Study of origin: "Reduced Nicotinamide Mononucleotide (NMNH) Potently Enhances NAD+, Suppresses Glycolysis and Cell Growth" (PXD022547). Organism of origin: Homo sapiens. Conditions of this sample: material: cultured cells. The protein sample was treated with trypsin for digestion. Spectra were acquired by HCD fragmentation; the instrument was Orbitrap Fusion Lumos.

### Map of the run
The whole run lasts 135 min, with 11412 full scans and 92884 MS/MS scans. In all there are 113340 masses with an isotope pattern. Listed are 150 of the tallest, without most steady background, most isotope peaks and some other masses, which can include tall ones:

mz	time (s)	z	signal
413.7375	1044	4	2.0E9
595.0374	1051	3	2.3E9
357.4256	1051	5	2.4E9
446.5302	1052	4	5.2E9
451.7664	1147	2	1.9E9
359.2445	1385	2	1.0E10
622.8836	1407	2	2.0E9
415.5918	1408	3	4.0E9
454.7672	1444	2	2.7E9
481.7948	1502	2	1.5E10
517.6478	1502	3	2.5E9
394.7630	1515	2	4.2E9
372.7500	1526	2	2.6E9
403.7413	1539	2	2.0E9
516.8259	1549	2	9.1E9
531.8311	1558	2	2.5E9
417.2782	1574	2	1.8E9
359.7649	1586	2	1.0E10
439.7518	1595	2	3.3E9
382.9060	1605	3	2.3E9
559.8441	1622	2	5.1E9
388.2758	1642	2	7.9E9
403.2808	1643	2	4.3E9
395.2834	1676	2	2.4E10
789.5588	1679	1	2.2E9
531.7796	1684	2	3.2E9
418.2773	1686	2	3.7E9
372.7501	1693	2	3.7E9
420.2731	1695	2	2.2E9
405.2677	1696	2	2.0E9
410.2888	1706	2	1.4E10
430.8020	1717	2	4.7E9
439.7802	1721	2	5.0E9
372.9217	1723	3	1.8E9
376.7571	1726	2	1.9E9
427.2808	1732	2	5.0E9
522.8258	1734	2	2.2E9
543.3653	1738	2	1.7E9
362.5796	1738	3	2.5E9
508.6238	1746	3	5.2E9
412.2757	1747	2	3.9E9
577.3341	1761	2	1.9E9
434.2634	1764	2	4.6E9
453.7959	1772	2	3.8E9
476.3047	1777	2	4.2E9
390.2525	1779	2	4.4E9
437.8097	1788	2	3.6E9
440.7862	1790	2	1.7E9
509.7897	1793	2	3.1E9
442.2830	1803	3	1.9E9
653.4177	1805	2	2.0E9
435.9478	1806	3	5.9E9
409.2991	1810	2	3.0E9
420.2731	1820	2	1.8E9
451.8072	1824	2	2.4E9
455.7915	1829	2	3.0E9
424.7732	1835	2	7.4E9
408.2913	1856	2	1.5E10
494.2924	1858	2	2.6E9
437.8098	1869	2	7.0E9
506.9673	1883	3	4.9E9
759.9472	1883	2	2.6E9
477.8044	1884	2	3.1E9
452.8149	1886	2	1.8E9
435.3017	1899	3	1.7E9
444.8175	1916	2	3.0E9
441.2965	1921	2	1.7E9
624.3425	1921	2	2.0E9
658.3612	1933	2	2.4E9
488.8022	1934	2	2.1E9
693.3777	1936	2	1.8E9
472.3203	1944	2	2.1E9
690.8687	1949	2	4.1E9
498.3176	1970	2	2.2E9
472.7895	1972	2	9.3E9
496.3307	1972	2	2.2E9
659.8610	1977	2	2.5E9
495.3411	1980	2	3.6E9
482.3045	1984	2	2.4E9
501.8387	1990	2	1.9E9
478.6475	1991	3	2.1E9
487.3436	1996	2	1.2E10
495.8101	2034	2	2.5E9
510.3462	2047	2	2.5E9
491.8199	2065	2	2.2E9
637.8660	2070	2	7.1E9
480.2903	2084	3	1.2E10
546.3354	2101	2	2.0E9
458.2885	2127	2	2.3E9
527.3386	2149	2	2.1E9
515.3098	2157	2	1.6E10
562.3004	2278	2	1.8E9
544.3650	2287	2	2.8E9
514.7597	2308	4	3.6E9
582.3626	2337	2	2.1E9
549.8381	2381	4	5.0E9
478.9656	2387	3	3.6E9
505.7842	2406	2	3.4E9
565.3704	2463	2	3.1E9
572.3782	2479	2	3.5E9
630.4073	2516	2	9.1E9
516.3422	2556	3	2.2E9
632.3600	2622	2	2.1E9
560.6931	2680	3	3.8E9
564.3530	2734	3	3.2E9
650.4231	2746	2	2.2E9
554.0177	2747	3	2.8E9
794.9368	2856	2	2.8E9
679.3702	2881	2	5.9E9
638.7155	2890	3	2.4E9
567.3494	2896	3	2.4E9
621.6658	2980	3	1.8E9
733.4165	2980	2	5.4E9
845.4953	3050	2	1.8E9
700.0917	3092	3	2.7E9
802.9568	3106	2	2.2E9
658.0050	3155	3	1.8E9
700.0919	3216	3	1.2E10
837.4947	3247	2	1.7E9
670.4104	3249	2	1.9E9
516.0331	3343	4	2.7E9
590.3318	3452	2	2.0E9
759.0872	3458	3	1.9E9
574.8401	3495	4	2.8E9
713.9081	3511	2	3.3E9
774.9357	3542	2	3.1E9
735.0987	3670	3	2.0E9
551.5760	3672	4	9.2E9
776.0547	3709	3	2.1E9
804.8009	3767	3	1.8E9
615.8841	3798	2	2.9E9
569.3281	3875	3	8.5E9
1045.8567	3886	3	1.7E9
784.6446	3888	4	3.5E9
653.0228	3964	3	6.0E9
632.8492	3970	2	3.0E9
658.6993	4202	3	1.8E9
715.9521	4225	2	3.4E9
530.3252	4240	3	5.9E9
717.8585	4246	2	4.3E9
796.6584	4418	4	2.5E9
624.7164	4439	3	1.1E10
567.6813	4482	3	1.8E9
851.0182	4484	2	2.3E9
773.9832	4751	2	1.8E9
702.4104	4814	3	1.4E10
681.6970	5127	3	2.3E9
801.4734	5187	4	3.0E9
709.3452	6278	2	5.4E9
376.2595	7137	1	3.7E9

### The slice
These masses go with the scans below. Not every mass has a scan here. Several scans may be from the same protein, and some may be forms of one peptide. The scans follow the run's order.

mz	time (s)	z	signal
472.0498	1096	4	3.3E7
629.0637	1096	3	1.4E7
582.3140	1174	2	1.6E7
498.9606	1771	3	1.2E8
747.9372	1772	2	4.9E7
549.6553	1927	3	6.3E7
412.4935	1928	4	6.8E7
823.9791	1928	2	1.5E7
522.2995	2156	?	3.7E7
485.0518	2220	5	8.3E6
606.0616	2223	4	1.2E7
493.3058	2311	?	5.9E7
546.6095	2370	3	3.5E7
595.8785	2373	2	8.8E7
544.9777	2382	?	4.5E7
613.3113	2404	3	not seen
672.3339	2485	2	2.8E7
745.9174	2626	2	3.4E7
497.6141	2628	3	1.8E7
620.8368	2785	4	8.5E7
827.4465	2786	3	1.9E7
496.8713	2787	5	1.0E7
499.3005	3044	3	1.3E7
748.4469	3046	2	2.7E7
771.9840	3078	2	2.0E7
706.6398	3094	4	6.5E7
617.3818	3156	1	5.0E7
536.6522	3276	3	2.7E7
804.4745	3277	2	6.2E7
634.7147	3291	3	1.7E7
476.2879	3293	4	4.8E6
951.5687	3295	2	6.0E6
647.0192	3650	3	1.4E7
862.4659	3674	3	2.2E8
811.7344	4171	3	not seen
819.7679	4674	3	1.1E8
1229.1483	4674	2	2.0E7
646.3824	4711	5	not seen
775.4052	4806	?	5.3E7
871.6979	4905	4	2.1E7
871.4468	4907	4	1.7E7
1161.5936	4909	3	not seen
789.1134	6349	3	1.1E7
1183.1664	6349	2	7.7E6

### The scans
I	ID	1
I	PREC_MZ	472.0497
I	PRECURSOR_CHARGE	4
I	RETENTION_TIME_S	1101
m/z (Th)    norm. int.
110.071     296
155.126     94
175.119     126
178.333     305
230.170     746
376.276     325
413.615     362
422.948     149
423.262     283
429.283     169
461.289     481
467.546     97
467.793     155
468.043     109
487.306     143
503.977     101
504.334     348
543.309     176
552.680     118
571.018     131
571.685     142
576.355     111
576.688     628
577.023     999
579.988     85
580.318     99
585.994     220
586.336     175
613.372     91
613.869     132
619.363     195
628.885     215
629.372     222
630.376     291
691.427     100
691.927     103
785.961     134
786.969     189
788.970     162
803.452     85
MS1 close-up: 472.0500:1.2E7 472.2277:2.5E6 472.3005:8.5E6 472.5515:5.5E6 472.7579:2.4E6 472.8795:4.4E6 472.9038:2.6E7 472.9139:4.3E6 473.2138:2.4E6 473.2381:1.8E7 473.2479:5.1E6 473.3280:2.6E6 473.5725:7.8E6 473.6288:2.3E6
Ions assigned:
230.17  cleaved tag
461.29  b6+++
504.33  y2
376.28  y1
110.07  Imm-H
619.36  y3
467.79  prec-NH3++++
422.95  b5+++
487.31  y2-NH3
468.04  prec-NH3++++ 13C
691.93  b6++ 13C
503.98  b7+++
691.43  b6++
467.55  prec-H2O++++
Possible identities:
1) (+229.16)-K(+229.16)K(+229.16)QGHDQK(+229.16) (good, 90%)

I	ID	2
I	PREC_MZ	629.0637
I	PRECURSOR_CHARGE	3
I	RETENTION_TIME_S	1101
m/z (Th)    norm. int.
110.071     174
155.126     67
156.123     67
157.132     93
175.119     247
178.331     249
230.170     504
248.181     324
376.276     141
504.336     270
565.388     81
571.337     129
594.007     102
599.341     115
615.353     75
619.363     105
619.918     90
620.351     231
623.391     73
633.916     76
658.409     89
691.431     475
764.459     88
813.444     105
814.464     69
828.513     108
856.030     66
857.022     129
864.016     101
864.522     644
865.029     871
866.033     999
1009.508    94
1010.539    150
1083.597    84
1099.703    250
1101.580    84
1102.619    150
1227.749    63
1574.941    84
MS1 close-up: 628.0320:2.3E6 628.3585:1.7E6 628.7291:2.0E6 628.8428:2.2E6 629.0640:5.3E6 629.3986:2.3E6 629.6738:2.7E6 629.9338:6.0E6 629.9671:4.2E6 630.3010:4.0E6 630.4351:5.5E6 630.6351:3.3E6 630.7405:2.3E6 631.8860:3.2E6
Same neutral mass as scan 1, in a different charge state and at about the same time. Shared peaks include that scan's b6++, y1, y2 and y3.
Ions assigned:
230.17  cleaved tag
691.43  b6++
504.34  y2
110.07  Imm-H
376.28  y1
619.36  y3
813.44  y5
565.39  b4++
633.92  b5++
623.39  prec-NH3+++
Possible identities:
1) (+229.16)-K(+229.16)K(+229.16)QGHDQK(+229.16) (firm, 99%)

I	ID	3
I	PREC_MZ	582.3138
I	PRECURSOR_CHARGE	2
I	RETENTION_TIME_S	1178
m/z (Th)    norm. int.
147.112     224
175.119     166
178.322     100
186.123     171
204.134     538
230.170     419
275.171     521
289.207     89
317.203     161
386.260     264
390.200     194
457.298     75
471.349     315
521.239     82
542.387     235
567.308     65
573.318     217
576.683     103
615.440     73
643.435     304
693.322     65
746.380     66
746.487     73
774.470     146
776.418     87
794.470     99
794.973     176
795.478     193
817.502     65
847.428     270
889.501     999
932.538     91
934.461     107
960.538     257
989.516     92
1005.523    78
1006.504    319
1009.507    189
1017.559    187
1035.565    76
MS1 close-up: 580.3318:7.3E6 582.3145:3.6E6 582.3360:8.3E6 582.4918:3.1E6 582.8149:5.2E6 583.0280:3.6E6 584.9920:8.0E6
Ions assigned:
230.17  cleaved tag
847.43  y9
386.26  a2
573.32  prec-H2O++
175.12  y1
317.20  b1
989.52  b9
289.21  a1
746.38  b6
Possible identities:
1) (+229.16)-SPSASSVGSR (good, 90%)

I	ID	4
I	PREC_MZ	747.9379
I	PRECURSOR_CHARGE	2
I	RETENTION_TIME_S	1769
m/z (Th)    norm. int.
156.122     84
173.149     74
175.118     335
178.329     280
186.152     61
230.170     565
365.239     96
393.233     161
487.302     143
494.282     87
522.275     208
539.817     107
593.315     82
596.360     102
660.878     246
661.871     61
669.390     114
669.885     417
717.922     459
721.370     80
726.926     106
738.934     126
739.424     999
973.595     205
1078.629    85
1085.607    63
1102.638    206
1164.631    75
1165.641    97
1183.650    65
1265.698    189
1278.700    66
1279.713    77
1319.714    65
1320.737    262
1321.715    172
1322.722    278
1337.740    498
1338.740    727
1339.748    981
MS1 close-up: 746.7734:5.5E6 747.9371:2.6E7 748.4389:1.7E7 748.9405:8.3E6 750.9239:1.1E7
Ions assigned:
739.42  prec-NH3++
230.17  cleaved tag
175.12  y1
660.88  b7++
522.28  b2
1102.64  y7
973.60  y6
393.23  b1
487.30  y6++
738.93  prec-H2O++
539.82  b5++
596.36  b6++
365.24  a1
494.28  a2
1078.63  b5
593.32  b3
721.37  b4
1085.61  y7-NH3
Possible identities:
1) (+229.16)-YEAQK(+229.16)LER (firm, 99%)

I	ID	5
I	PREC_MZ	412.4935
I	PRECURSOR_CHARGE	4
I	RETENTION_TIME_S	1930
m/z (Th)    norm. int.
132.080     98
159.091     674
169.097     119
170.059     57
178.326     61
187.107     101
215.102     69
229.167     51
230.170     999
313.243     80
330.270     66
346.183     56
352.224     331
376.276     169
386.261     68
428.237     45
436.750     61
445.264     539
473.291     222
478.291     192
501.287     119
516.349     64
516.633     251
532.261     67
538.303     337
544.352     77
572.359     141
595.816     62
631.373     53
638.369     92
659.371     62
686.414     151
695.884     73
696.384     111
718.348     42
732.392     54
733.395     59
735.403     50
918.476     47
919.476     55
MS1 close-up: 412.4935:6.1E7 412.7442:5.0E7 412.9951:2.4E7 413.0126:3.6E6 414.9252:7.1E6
Ions assigned:
230.17  cleaved tag
159.09  Imm-W
445.26  y5++
538.30  y6++
352.22  y4++
516.63  y8+++
473.29  internal DK(+229.16)
478.29  y7+++
376.28  y1
686.41  y4-NH3
572.36  b3
187.11  a2
215.10  b2
659.37  internal DK(+229.16)W
436.75  y5-NH3++
Possible identities:
1) VDK(+229.16)WWGNRK(+229.16) (firm, 99%)

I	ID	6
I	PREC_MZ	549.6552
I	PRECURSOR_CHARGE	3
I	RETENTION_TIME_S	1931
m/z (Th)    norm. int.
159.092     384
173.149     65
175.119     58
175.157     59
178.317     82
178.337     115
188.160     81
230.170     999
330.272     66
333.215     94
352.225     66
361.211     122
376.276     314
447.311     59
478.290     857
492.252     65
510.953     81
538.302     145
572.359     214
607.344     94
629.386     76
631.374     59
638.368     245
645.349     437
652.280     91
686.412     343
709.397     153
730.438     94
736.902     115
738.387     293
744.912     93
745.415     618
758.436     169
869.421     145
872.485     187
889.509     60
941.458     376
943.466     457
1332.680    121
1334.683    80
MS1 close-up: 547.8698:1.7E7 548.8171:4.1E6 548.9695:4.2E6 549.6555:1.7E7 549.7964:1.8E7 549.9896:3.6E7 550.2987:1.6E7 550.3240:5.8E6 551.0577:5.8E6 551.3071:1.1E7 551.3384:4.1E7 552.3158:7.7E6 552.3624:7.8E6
The same neutral mass as scan 5, at another charge and at about the same time. Recurring here: scan 5's b3, y1, y4++, y6++ and y7+++.
Ions assigned:
230.17  cleaved tag
478.29  y7+++
159.09  Imm-W
686.41  y4-NH3
376.28  y1
572.36  b3
872.49  y5-NH3
758.44  b4
538.30  y6++
629.39  y3-NH3
352.23  y4++
889.51  y5
Possible identities:
1) VDK(+229.16)WWGNRK(+229.16) (firm, 98%)

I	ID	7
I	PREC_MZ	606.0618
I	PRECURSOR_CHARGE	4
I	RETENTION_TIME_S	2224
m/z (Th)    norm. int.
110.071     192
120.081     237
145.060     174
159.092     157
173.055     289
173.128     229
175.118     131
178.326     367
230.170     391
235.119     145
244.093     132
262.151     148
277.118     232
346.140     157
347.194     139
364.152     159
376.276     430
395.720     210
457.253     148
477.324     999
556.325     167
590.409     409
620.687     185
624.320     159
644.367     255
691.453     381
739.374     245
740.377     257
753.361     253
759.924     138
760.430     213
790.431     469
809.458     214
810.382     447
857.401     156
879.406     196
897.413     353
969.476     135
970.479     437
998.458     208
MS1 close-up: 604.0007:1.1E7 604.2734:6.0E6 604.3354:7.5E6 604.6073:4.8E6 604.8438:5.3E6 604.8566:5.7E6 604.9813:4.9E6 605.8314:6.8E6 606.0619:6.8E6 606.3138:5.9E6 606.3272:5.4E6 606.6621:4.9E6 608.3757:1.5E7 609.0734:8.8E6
Ions assigned:
790.43  y7
230.17  cleaved tag
173.06  b2
644.37  y15+++
739.37  b12-NH3++
120.08  Imm-F
809.46  y12++
760.43  y11++ 13C
395.72  y7++
110.07  Imm-H
620.69  y14+++
145.06  a2
556.33  y5
457.25  y4
347.19  y6++
759.92  y11++
244.09  b3
175.12  y1
Possible identities:
1) DGASC(+57.02)AELVSFK(+229.16)HPHVANPR (firm, 99%)

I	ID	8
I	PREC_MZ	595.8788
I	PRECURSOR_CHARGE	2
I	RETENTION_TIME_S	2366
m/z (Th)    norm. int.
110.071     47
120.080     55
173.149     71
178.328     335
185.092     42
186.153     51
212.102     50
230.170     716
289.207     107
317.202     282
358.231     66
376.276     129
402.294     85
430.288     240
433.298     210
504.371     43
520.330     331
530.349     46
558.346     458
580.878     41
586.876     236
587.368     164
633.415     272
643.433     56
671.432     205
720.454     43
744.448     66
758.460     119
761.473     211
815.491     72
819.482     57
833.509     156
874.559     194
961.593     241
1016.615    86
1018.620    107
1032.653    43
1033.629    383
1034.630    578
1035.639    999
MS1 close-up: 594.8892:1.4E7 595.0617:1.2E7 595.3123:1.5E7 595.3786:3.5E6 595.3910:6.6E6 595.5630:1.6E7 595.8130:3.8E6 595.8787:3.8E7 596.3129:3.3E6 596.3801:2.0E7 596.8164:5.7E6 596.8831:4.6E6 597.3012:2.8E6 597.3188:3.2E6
Ions assigned:
230.17  cleaved tag
558.35  b3
520.33  y3
317.20  b1
633.42  y4
430.29  b2
586.88  prec-H2O++
761.47  y5
433.30  y2
671.43  b4
874.56  y6
587.37  prec-NH3++
376.28  y1
758.46  b5
289.21  a1
402.29  a2
815.49  b6
744.45  y5-NH3
643.43  a4
530.35  a3
Possible identities:
1) (+229.16)-SLQLSGK(+229.16) (firm, 99%)

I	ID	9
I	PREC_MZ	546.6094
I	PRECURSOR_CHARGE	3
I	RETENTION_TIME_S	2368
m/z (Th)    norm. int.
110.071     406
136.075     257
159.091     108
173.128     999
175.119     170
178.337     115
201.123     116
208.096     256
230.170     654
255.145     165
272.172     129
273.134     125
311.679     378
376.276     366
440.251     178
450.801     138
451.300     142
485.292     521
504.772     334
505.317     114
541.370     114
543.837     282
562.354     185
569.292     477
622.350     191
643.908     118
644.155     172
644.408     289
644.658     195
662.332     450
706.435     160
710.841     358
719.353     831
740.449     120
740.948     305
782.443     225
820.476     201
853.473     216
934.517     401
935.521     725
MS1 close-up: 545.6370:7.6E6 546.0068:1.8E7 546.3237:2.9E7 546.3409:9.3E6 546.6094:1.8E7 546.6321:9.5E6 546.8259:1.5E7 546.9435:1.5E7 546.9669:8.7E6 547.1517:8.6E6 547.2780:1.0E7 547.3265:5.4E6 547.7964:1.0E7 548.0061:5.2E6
Ions assigned: nothing assigned
Possible identities: no reliable match

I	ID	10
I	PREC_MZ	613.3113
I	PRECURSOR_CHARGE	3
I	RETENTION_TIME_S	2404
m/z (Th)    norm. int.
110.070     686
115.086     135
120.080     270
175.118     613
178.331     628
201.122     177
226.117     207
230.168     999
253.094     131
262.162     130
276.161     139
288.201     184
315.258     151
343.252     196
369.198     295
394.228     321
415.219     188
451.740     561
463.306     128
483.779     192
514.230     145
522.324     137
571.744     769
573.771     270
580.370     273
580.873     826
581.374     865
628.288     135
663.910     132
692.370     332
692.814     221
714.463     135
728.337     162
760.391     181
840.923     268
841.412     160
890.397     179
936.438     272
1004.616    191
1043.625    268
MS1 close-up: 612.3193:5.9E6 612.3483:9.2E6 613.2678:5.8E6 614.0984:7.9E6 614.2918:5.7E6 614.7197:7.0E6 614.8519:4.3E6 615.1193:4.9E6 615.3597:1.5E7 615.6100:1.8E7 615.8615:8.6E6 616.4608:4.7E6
Ions assigned:
230.17  cleaved tag
175.12  y1
451.74  y7++
692.37  b4
394.23  y6++
936.44  b6
120.08  Imm-F
573.77  y9++
343.25  b1
315.26  a1
276.16  y2
Possible identities:
1) (+229.16)-LFSDEDDRQINTR (firm, 99%)

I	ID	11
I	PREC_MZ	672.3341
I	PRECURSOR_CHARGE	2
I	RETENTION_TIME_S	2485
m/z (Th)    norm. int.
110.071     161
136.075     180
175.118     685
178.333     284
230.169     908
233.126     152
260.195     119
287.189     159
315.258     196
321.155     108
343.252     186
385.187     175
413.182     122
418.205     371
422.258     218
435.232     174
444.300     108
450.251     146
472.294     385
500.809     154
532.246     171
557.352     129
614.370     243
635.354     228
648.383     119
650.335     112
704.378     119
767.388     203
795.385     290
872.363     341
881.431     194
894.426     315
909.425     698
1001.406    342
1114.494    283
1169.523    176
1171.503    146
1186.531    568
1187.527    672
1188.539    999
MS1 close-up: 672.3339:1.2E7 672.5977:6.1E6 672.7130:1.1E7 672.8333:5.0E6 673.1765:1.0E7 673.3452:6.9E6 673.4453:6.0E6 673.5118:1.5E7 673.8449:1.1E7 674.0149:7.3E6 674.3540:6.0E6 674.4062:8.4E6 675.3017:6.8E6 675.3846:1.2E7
Ions assigned:
230.17  cleaved tag
909.43  b5
175.12  y1
472.29  b2
418.21  y3-NH3
1001.41  y7
872.36  y6
795.39  b4
635.35  b3
767.39  a4
315.26  a1
881.43  a5
343.25  b1
136.08  Imm-Y
435.23  y3
532.25  y4-NH3
321.16  y2-NH3
444.30  a2
Possible identities:
1) (+229.16)-LEYC(+57.02)NPYR (firm, 99%)

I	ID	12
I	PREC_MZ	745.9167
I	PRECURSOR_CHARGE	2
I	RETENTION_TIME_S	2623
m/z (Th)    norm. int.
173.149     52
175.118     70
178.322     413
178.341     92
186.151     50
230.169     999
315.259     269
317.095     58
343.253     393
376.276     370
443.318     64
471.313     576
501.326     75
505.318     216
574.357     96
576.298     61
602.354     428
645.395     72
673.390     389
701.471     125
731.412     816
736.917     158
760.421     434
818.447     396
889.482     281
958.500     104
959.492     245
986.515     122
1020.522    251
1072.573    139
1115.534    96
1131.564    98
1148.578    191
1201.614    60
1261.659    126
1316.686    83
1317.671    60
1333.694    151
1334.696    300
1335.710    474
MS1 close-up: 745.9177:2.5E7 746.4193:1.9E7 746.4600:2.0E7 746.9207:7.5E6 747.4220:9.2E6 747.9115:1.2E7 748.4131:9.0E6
Ions assigned:
230.17  cleaved tag
731.41  y4
471.31  b2
760.42  b5
602.35  b3
818.45  y5
343.25  b1
673.39  b4
376.28  y1
889.48  y6
315.26  a1
1020.52  y7
505.32  y2
1148.58  y8
736.92  prec-H2O++
986.52  b7
1131.56  y8-NH3
574.36  a3
645.40  a4
443.32  a2
Possible identities:
1) (+229.16)-LQMASPEEK(+229.16) (firm, 99%)

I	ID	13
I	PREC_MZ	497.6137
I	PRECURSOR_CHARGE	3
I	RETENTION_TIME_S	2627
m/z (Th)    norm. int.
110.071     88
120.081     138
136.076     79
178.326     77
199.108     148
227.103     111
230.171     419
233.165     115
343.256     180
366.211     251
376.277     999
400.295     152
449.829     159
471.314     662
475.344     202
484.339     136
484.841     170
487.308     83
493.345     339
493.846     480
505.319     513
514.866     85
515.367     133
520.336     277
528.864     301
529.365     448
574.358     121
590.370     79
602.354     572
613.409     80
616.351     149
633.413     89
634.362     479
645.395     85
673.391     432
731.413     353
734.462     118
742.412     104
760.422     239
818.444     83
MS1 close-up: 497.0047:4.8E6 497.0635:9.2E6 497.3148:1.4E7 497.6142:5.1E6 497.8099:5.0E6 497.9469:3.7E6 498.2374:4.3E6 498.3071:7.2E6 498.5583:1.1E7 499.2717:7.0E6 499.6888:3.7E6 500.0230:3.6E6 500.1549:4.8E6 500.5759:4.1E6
The same neutral mass as scan 12, at another charge and at about the same time. Recurring here: scan 12's b2, b3, b4, b5, y1, y2, y4 and y5.
Ions assigned:
376.28  y1
471.31  b2
602.35  b3
505.32  y2
634.36  y3
673.39  b4
230.17  cleaved tag
731.41  y4
366.21  y4++
760.42  b5
343.26  b1
616.35  y3-H2O
199.11  internal PE-CO
574.36  a3
227.10  internal PE
742.41  b5-H2O
645.40  a4
487.31  y2-H2O
818.44  y5
Possible identities:
1) (+229.16)-LQMASPEEK(+229.16) (firm, 99%)

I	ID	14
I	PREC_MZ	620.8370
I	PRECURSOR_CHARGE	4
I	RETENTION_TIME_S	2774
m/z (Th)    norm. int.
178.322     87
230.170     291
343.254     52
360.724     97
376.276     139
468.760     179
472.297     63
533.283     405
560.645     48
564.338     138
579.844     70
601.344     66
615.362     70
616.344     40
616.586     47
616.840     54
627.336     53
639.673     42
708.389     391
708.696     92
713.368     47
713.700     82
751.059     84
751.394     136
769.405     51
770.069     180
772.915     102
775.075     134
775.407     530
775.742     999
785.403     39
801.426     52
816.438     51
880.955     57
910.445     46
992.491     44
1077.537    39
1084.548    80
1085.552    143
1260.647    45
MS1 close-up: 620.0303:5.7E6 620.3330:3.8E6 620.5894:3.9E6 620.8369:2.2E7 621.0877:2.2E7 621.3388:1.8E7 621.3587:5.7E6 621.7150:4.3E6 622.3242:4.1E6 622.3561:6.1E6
Ions assigned:
533.28  y7++
708.39  b9++
230.17  cleaved tag
468.76  y6++
376.28  y1
564.34  y3
772.92  b10++
360.72  y4++
713.70  y15+++ 13C
579.84  b6++
615.36  b7++
601.34  b3
472.30  b2
880.96  b12++
616.84  prec-NH3++++ 13C
627.34  y13+++
801.43  b5
343.25  b1
816.44  b11++
560.65  y11+++
616.59  prec-NH3++++
713.37  y15+++
639.67  b13+++
616.34  prec-H2O++++
Possible identities:
1) (+229.16)-LEEAEK(+229.16)AADESERGMK(+229.16) (firm, 99%)

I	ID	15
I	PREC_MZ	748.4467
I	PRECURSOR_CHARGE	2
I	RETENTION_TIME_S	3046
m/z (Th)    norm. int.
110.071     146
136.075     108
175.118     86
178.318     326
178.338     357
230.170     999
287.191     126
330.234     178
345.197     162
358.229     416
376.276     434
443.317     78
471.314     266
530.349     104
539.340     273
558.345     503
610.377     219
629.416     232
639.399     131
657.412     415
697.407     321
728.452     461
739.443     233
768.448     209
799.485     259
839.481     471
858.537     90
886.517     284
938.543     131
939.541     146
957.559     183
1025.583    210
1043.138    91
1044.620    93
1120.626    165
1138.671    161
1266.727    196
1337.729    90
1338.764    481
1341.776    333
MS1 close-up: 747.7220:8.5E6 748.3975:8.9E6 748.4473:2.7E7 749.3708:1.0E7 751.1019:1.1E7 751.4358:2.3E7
Ions assigned:
230.17  cleaved tag
558.35  b4
839.48  y6
728.45  b6
376.28  y1
358.23  b2
657.41  b5
697.41  y4
886.52  b8
539.34  y2
471.31  b3
799.49  b7
739.44  prec-H2O++
629.42  a5
610.38  y3
1025.58  y8
768.45  y5
957.56  b9
330.23  a2
1120.63  b10
1138.67  y9
939.54  b9-H2O
938.54  y7
639.40  b5-H2O
287.19  b1
136.08  Imm-Y
530.35  a4
443.32  a3
Possible identities:
1) (+229.16)-GALSVAASAYK(+229.16) (firm, 99%)

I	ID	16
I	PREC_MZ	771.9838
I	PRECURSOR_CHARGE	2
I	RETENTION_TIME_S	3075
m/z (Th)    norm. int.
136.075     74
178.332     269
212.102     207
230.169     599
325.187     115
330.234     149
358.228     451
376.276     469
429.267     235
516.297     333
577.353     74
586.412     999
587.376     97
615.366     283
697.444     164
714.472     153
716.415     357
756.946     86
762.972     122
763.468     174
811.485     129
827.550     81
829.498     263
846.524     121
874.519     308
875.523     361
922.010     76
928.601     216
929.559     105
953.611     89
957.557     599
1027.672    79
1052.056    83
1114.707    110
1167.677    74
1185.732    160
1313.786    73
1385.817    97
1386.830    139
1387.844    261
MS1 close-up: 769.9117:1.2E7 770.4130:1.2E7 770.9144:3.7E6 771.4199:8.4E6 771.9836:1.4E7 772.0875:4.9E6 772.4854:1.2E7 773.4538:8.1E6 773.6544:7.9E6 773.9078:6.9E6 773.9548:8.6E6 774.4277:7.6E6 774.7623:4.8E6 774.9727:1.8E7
Ions assigned:
586.41  y3
230.17  cleaved tag
957.56  b7
376.28  y1
358.23  b1
716.42  b5
516.30  b3
615.37  b4
829.50  b6
429.27  b2
928.60  y6
763.47  prec-NH3++
697.44  y4-NH3
1185.73  y9
714.47  y4
330.23  a1
811.49  b6-H2O
762.97  prec-H2O++
1114.71  y8
929.56  a7
587.38  a4
827.55  y5
1027.67  y7
Possible identities:
1) (+229.16)-QASVTLQPLK(+229.16) (firm, 99%)

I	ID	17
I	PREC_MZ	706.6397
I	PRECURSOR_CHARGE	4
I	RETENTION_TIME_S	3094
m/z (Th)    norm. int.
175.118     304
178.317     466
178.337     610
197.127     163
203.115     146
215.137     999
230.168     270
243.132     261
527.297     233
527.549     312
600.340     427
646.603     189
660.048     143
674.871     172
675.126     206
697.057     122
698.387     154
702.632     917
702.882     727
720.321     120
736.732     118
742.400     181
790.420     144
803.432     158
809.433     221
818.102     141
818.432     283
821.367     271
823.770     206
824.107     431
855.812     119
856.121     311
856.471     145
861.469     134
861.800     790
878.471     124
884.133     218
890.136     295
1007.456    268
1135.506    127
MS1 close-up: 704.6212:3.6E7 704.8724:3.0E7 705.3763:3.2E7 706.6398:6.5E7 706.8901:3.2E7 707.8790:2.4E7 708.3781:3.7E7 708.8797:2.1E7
Ions assigned: nothing assigned
Possible identities: none found

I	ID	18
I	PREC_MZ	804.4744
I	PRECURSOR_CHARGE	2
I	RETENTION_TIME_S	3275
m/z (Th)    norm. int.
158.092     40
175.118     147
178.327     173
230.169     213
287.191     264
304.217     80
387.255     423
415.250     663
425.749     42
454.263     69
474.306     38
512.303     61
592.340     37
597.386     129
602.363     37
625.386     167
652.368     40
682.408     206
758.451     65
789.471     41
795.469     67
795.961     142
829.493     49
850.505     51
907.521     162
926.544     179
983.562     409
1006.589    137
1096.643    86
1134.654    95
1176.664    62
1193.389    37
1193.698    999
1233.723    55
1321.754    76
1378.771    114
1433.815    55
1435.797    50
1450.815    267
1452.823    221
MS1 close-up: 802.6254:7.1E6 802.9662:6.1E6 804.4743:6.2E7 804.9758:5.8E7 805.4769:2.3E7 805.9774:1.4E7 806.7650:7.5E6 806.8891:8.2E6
Ions assigned:
1193.70  y12
415.25  b2
387.26  a2
983.56  y10
287.19  b1
230.17  cleaved tag
682.41  b5
926.54  y9
625.39  b4
907.52  b8
175.12  y1
795.96  prec-NH3++
1006.59  b9
1134.65  b10
1096.64  y11
1321.75  y13
795.47  prec-H2O++
758.45  y7
1176.66  y12-NH3
512.30  b3
1433.82  b13
1233.72  b11
850.51  b7
829.49  y8
652.37  y13-H2O++
158.09  y1-NH3
474.31  y4
602.36  y5
Possible identities:
1) (+229.16)-GQPLGPAGVQVSLR (firm, 99%)

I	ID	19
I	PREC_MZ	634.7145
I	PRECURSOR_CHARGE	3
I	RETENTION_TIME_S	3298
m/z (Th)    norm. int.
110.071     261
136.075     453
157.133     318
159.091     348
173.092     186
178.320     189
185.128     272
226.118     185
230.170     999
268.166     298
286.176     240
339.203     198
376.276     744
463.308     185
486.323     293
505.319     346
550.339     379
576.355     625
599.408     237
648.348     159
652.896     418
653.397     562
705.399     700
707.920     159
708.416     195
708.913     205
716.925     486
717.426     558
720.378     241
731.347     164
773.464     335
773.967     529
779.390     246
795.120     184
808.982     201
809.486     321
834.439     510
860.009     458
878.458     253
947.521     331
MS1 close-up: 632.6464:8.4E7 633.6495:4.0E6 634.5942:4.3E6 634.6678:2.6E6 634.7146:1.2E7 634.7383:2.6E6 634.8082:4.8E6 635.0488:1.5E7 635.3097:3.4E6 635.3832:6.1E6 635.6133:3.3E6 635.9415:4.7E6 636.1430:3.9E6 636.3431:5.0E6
Ions assigned:
230.17  cleaved tag
376.28  y1
705.40  y4
576.36  y3
653.40  y7++ 13C
717.43  y8++ 13C
773.97  y9++ 13C
834.44  y5
716.93  y8++
652.90  y7++
505.32  y2
773.46  y9++
947.52  y6
809.49  y10++ 13C
157.13  a2
268.17  b3-H2O
486.32  internal QK(+229.16)
185.13  b2
286.18  b3
599.41  internal LQK(+229.16)
708.91  y8-NH3++ 13C
808.98  y10++
339.20  b4-H2O
708.42  y8-NH3++
173.09  internal AT
707.92  y8-H2O++
Possible identities:
1) LATALQK(+229.16)LEEAEK(+229.16) (firm, 99%)

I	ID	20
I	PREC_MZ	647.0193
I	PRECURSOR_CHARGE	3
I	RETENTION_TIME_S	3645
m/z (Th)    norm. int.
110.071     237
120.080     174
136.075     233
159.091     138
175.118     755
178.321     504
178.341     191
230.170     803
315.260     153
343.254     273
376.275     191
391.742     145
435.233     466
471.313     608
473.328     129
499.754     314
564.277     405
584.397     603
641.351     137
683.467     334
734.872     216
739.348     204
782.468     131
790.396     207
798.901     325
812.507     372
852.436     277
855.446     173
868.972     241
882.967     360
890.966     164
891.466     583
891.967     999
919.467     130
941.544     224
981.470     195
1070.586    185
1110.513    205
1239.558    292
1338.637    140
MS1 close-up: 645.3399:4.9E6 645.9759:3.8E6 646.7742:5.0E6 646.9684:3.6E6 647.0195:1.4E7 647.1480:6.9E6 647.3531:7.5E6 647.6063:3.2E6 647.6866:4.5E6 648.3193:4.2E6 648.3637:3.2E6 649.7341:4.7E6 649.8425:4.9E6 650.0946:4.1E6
Ions assigned:
230.17  cleaved tag
175.12  y1
471.31  b2
584.40  b3
435.23  y7++
564.28  y9++
812.51  b5
882.97  b13++
683.47  b4
798.90  y13++
499.75  y8++
1239.56  y10-NH3
852.44  y7-NH3
343.25  b1
941.54  b6
734.87  y12++
790.40  y13-NH3++
1110.51  y9-NH3
739.35  y6-NH3
981.47  y8-NH3
1070.59  b7
315.26  a1
1338.64  y11-NH3
641.35  y5
Possible identities:
1) (+229.16)-IQLVEEELDRAQE(-18.01)R (tentative, 50%)
2) (+229.16)-IQLVEEELD(-18.01)RAQER (speculative, 25%)
The site of the modification is ambiguous.

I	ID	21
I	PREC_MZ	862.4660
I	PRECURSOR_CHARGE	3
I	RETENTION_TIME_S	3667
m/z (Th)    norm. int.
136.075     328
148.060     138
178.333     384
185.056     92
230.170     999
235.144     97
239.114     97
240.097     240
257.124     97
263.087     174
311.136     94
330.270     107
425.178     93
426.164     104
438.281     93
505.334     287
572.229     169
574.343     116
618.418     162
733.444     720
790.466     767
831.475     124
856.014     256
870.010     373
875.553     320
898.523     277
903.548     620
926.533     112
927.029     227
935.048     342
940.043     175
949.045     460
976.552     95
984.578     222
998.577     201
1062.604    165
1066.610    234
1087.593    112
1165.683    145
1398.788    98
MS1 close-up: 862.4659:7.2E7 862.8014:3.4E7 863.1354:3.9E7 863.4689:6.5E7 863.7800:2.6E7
Ions assigned:
230.17  cleaved tag
790.47  b5
733.44  b4
903.55  b6
949.05  b13++
870.01  b11++
136.08  Imm-Y
875.55  a6
505.33  b2
898.52  b12++
1066.61  b7
998.58  b14++
940.04  b13-H2O++
263.09  y2
572.23  y5-H2O
1062.60  b15++
618.42  b3
1165.68  b8
148.06  y1
574.34  b8-H2O++
330.27  a1
257.12  internal QQ
Possible identities:
1) K(+229.16)FLDGIYVSEK(+229.16)GTVQQADE (firm, 98%)

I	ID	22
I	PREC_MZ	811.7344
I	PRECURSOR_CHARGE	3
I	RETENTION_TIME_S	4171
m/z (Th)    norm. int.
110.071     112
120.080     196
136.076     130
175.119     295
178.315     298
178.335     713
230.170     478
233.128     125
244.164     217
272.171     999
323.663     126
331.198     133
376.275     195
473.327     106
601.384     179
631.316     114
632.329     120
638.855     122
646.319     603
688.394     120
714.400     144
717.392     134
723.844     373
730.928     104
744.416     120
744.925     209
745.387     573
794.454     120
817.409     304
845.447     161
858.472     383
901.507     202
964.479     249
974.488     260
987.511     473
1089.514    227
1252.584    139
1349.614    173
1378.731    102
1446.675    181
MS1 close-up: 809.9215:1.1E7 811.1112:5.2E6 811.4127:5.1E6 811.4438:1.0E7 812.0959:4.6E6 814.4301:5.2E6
Ions assigned:
646.32  b3
745.39  b4
230.17  cleaved tag
987.51  b6
858.47  b5
723.84  y12++
175.12  y1
974.49  y8
1089.51  y9
120.08  Imm-F
1446.68  y12
1349.61  y11
845.45  y7
714.40  y6
1252.58  y10
717.39  a4
136.08  Imm-Y
110.07  Imm-H
Possible identities:
1) (+229.16)-C(+57.02)QQVLEPPYDEMFAAHLR (firm, 99%)

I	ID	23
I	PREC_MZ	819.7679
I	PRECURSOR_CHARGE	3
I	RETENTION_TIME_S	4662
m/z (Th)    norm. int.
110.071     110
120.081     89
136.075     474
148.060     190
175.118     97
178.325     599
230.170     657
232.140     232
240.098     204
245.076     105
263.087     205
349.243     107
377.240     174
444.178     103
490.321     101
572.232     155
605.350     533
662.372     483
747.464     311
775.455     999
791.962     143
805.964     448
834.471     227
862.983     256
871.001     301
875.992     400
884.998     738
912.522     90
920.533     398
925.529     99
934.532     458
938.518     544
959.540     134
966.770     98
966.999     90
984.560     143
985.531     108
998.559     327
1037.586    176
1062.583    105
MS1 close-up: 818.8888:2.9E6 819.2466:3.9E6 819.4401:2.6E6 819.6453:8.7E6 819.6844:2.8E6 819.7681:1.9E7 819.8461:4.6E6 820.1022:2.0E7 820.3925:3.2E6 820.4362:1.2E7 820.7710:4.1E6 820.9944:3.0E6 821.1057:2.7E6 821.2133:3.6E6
Against scan 21, the neutral mass is about 128.09 Da lighter. Recurring here: scan 21's y1 and y2. Shifted by that mass: that scan's b2 to 377.24 (b1 here), b3 to 490.32 (b2 here), b4 to 605.35 (b3 here), b5 to 662.37 (b4 here), b6 to 775.46 (b5 here).
Ions assigned:
775.46  b5
885.00  b12++
230.17  cleaved tag
938.52  b6
605.35  b3
662.37  b4
136.08  Imm-Y
934.53  b13++
805.96  b10++
875.99  b12-H2O++
998.56  b14++
747.46  a5
834.47  b11++
263.09  y2
148.06  y1
1037.59  b7
377.24  b1
572.23  y5-H2O
349.24  a1
1062.58  b15++
245.08  y2-H2O
490.32  b2
925.53  b13-H2O++
120.08  Imm-F
Possible identities:
1) (+229.16)-FLDGIYVSEK(+229.16)GTVQQADE (firm, 99%)

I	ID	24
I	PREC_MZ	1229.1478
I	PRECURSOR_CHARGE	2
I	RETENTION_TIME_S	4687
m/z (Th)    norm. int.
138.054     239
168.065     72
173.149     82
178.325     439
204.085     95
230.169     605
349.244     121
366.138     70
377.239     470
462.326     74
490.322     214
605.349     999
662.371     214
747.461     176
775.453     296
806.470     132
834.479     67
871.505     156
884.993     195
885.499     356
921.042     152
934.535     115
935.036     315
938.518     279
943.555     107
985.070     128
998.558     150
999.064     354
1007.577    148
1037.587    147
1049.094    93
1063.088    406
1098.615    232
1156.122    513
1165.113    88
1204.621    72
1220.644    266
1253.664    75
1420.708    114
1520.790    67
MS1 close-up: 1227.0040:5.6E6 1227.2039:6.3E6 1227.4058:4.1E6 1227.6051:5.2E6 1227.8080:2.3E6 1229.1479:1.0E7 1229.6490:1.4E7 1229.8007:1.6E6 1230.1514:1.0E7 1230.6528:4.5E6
Same neutral mass as scan 23, in a different charge state and at about the same time. Recurring here: that scan's b4, b5, b6, b7, b11++, b12++, b13++ and b14++.
Ions assigned:
605.35  b3
230.17  cleaved tag
377.24  b1
885.50  b12++ 13C
999.06  b14++ 13C
775.45  b5
938.52  b6
1220.64  prec-NH3++
490.32  b2
662.37  b4
884.99  b12++
747.46  a5
998.56  b14++
1037.59  b7
349.24  a1
934.54  b13++
1420.71  y11
1253.66  b9
462.33  a2
834.48  b11++
Possible identities:
1) (+229.16)-FLDGIYVSEK(+229.16)GTVQQADE (firm, 99%)

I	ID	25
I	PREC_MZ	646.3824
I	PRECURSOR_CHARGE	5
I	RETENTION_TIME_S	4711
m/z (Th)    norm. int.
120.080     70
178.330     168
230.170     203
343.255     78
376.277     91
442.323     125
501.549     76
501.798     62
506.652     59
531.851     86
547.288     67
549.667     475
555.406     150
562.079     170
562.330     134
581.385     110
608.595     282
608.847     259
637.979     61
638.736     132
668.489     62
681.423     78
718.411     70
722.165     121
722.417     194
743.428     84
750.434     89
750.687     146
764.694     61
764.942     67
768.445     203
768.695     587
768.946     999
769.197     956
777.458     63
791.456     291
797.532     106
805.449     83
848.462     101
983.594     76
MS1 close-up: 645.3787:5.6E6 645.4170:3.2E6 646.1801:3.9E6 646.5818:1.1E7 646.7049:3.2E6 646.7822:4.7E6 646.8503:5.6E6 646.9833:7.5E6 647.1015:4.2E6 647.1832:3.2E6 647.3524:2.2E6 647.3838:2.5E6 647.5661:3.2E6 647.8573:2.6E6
Ions assigned: nothing assigned
Possible identities: unassigned

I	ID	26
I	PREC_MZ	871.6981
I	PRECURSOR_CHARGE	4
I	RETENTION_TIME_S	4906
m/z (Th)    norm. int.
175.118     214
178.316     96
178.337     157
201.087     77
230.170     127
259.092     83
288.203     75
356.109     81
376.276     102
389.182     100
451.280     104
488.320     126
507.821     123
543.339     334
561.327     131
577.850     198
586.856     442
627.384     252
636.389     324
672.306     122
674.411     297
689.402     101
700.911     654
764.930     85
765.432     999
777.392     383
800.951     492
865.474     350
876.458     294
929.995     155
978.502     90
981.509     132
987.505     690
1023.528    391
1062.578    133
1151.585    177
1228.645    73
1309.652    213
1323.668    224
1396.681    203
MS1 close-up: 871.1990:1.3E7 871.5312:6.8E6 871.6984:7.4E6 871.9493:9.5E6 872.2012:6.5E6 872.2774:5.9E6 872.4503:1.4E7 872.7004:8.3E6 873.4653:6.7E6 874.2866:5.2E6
Ions assigned:
765.43  b10++
987.51  b14++
700.91  b9++
800.95  b11++
586.86  b7++
1023.53  y8
777.39  y6
865.47  b12++
543.34  b6++
636.39  b8++
876.46  y7
627.38  b8-H2O++
175.12  y1
1309.65  y11
1396.68  y12
577.85  b7-H2O++
1151.59  y9
930.00  b13++
230.17  cleaved tag
488.32  y4
507.82  b5++
451.28  b4++
978.50  b14-H2O++
259.09  internal EE
201.09  internal AE
288.20  y2
Possible identities:
1) (+229.16)-K(+229.16)AENIASVEEAEEDLSGTQFVC(+57.02)ETVIR picked at isotope +1 (firm, 99%)

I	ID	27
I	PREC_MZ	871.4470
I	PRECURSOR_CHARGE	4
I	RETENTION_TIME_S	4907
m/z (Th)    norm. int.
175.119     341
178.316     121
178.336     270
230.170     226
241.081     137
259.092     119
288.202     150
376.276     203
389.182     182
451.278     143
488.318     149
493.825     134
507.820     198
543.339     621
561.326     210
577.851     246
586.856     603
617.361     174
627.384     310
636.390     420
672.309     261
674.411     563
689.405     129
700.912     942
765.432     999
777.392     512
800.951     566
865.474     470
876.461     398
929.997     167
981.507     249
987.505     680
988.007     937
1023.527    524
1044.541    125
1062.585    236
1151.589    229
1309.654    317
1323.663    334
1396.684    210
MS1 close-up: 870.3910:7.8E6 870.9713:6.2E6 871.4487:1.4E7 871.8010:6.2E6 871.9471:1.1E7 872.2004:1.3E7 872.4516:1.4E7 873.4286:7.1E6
Ions assigned:
765.43  b10++
700.91  b9++
988.01  b14++ 13C
987.51  b14++
543.34  b6++
586.86  b7++
800.95  b11++
1023.53  y8
777.39  y6
865.47  b12++
636.39  b8++
876.46  y7
175.12  y1
1309.65  y11
627.38  b8-H2O++
577.85  b7-H2O++
1151.59  y9
230.17  cleaved tag
1396.68  y12
507.82  b5++
617.36  y5
930.00  b13++
288.20  y2
488.32  y4
451.28  b4++
241.08  internal EE-H2O
259.09  internal EE
Possible identities:
1) (+229.16)-K(+229.16)AENIASVEEAEEDLSGTQFVC(+57.02)ETVIR (firm, 99%)

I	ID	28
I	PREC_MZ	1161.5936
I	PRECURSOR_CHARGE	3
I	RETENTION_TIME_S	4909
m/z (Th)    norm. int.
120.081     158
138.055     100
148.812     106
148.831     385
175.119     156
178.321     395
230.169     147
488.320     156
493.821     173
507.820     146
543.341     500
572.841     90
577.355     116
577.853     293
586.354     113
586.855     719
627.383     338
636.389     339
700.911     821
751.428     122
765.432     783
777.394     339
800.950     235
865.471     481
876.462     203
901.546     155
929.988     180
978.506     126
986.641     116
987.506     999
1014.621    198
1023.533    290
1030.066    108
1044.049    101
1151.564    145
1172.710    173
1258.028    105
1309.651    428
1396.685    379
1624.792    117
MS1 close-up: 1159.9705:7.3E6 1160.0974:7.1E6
Same neutral mass as scan 27, in a different charge state and at about the same time. Recurring here: that scan's b14++, y1, y4, y6, y7, y8, y11 and y12.
Ions assigned:
987.51  b14++
700.91  b9++
765.43  b10++
586.86  b7++
543.34  b6++
865.47  b12++
1309.65  y11
1396.69  y12
777.39  y6
636.39  b8++
627.38  b8-H2O++
577.85  b7-H2O++
1023.53  y8
800.95  b11++
876.46  y7
929.99  b13++
1172.71  b7
120.08  Imm-F
175.12  y1
488.32  y4
901.55  b4
230.17  cleaved tag
507.82  b5++
978.51  b14-H2O++
1624.79  y14
1044.05  b15++
Possible identities:
1) (+229.16)-K(+229.16)AENIASVEEAEEDLSGTQFVC(+57.02)ETVIR (firm, 99%)

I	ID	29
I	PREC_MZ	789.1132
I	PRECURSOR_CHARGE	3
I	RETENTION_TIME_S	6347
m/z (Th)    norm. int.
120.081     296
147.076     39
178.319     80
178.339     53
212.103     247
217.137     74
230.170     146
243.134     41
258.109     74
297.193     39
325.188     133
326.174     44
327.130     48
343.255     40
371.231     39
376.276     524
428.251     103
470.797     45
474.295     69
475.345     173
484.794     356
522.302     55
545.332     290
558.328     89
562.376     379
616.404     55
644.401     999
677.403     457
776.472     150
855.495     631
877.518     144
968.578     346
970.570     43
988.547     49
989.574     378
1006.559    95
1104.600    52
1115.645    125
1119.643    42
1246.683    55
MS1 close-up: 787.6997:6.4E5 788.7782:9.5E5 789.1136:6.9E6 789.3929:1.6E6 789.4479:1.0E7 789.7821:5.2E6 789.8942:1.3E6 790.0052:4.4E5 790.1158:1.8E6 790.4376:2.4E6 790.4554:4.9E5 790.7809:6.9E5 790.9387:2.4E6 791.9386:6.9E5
Ions assigned:
644.40  b4
855.50  b6
376.28  y1
677.40  y4
562.38  y3
968.58  b7
120.08  Imm-F
545.33  b3
212.10  internal PN
475.35  y2
776.47  y5
230.17  cleaved tag
877.52  y6
325.19  internal PNL
1115.65  b8
1006.56  y7
474.30  b2
1246.68  b9
616.40  a4
988.55  y7-H2O
1119.64  y8
243.13  internal LE
343.26  b1
Possible identities:
1) (+229.16)-LMAVPNLFMLETVDSVK(+229.16) (firm, 99%)

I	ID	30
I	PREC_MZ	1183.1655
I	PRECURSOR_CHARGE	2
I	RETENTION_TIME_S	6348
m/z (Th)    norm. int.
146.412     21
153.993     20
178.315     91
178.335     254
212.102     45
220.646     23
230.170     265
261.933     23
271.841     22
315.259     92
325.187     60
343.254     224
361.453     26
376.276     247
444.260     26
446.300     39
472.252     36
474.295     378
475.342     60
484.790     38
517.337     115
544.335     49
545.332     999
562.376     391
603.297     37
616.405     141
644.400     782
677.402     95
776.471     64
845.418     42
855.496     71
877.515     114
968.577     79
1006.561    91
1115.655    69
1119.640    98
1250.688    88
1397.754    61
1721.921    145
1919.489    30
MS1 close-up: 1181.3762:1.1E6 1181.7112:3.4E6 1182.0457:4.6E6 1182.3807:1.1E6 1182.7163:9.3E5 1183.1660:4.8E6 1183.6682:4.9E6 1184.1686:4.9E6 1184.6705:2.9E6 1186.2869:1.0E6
Same neutral mass as scan 29, at another charge and at about the same time. The peaks in common include that scan's y1, y2, y3, y4, y5, y6, y7 and y8.
Ions assigned:
545.33  b3
644.40  b4
562.38  y3
474.30  b2
230.17  cleaved tag
376.28  y1
343.25  b1
1721.92  y13
616.41  a4
517.34  a3
877.52  y6
1119.64  y8
677.40  y4
315.26  a1
1006.56  y7
1250.69  y9
968.58  b7
855.50  b6
1115.66  b8
776.47  y5
1397.75  y10
475.34  y2
325.19  internal PNL
212.10  internal PN
446.30  a2
603.30  internal PNLFM
472.25  internal PNLF
Possible identities:
1) (+229.16)-LMAVPNLFMLETVDSVK(+229.16) (firm, 99%)

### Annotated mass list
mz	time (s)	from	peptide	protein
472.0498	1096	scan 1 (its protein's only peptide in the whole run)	(+229.16)-K(+229.16)K(+229.16)QGHDQK(+229.16)	ZNF706 (rests on one peptide)
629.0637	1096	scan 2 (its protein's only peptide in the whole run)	(+229.16)-K(+229.16)K(+229.16)QGHDQK(+229.16)	ZNF706 (rests on one peptide)
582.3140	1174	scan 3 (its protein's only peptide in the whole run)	(+229.16)-SPSASSVGSR	TRIM24 (rests on one peptide)
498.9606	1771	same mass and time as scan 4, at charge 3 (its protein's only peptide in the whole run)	(+229.16)-YEAQK(+229.16)LER	ACOT7 (rests on one peptide)
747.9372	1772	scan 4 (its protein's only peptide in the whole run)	(+229.16)-YEAQK(+229.16)LER	ACOT7 (rests on one peptide)
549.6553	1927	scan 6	VDK(+229.16)WWGNRK(+229.16)	RPL9
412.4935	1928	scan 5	VDK(+229.16)WWGNRK(+229.16)	RPL9
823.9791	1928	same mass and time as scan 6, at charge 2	VDK(+229.16)WWGNRK(+229.16)	RPL9
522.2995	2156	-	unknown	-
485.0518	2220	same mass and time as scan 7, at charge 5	DGASC(+57.02)AELVSFK(+229.16)HPHVANPR	PCID2
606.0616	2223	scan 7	DGASC(+57.02)AELVSFK(+229.16)HPHVANPR	PCID2
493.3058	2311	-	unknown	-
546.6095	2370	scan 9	unknown	-
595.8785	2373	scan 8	(+229.16)-SLQLSGK(+229.16)	NOMO1 (or a close relative)
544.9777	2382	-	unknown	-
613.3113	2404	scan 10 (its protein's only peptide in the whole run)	(+229.16)-LFSDEDDRQINTR	LIN9 (rests on one peptide)
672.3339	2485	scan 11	(+229.16)-LEYC(+57.02)NPYR	FECH
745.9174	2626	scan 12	(+229.16)-LQMASPEEK(+229.16)	PCID2
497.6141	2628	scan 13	(+229.16)-LQMASPEEK(+229.16)	PCID2
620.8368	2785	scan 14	(+229.16)-LEEAEK(+229.16)AADESERGMK(+229.16)	TPM4 (or a close relative)
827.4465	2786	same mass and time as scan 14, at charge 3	(+229.16)-LEEAEK(+229.16)AADESERGMK(+229.16)	TPM4 (or a close relative)
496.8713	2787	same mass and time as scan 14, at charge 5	(+229.16)-LEEAEK(+229.16)AADESERGMK(+229.16)	TPM4 (or a close relative)
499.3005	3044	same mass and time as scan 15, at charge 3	(+229.16)-GALSVAASAYK(+229.16)	NBR1
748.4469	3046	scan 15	(+229.16)-GALSVAASAYK(+229.16)	NBR1
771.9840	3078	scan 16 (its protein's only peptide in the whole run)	(+229.16)-QASVTLQPLK(+229.16)	RPP38 (rests on one peptide)
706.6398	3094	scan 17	unknown	-
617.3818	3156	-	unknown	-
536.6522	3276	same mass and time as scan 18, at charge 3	(+229.16)-GQPLGPAGVQVSLR	NOMO1 (or a close relative)
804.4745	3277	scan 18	(+229.16)-GQPLGPAGVQVSLR	NOMO1 (or a close relative)
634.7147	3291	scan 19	LATALQK(+229.16)LEEAEK(+229.16)	TPM4 (or a close relative)
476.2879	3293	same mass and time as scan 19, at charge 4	LATALQK(+229.16)LEEAEK(+229.16)	TPM4 (or a close relative)
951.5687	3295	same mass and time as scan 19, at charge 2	LATALQK(+229.16)LEEAEK(+229.16)	TPM4 (or a close relative)
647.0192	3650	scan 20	(+229.16)-IQLVEEELDRAQE(-18.01)R (only a guess)	TPM4 (or a close relative), if the peptide is right
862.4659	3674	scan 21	K(+229.16)FLDGIYVSEK(+229.16)GTVQQADE	RPL9
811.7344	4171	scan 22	(+229.16)-C(+57.02)QQVLEPPYDEMFAAHLR	PCID2
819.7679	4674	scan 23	(+229.16)-FLDGIYVSEK(+229.16)GTVQQADE	RPL9
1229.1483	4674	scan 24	(+229.16)-FLDGIYVSEK(+229.16)GTVQQADE	RPL9
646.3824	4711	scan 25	unknown	-
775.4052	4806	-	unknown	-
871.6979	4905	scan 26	(+229.16)-K(+229.16)AENIASVEEAEEDLSGTQFVC(+57.02)ETVIR picked at isotope +1	NBR1
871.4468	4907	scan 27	(+229.16)-K(+229.16)AENIASVEEAEEDLSGTQFVC(+57.02)ETVIR	NBR1
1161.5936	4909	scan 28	(+229.16)-K(+229.16)AENIASVEEAEEDLSGTQFVC(+57.02)ETVIR	NBR1
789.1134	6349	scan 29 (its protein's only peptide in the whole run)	(+229.16)-LMAVPNLFMLETVDSVK(+229.16)	PLPBP (rests on one peptide)
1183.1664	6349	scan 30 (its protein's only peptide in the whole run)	(+229.16)-LMAVPNLFMLETVDSVK(+229.16)	PLPBP (rests on one peptide)

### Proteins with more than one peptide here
- Scans 5, 6, 21, 23 and 24: 3 peptides of Large ribosomal subunit protein uL6 (RPL9, P32969). These scans cover residues 57-65 and 174-192 of its 192 residues.
- Scans 7, 12, 13 and 22: 3 peptides of PCI domain-containing protein 2 (PCID2, Q5JVF3). These scans cover residues 21-67 of its 399 residues.
- Scans 8 and 18: 2 peptides of BOS complex subunit NOMO1 (NOMO1, Q15155). These scans cover residues 139-152 and 533-539 of its 1222 residues. Each could also come from a close relative.
- Scans 14 and 19: 2 peptides of Tropomyosin alpha-4 chain (TPM4, P67936). These scans cover residues 70-92 of its 248 residues. Each could also come from a close relative. Scan 20 may belong here too.
- Scans 15, 26, 27 and 28: 2 peptides of Next to BRCA1 gene 1 protein (NBR1, Q14596). These scans cover residues 629-655 and 888-898 of its 966 residues.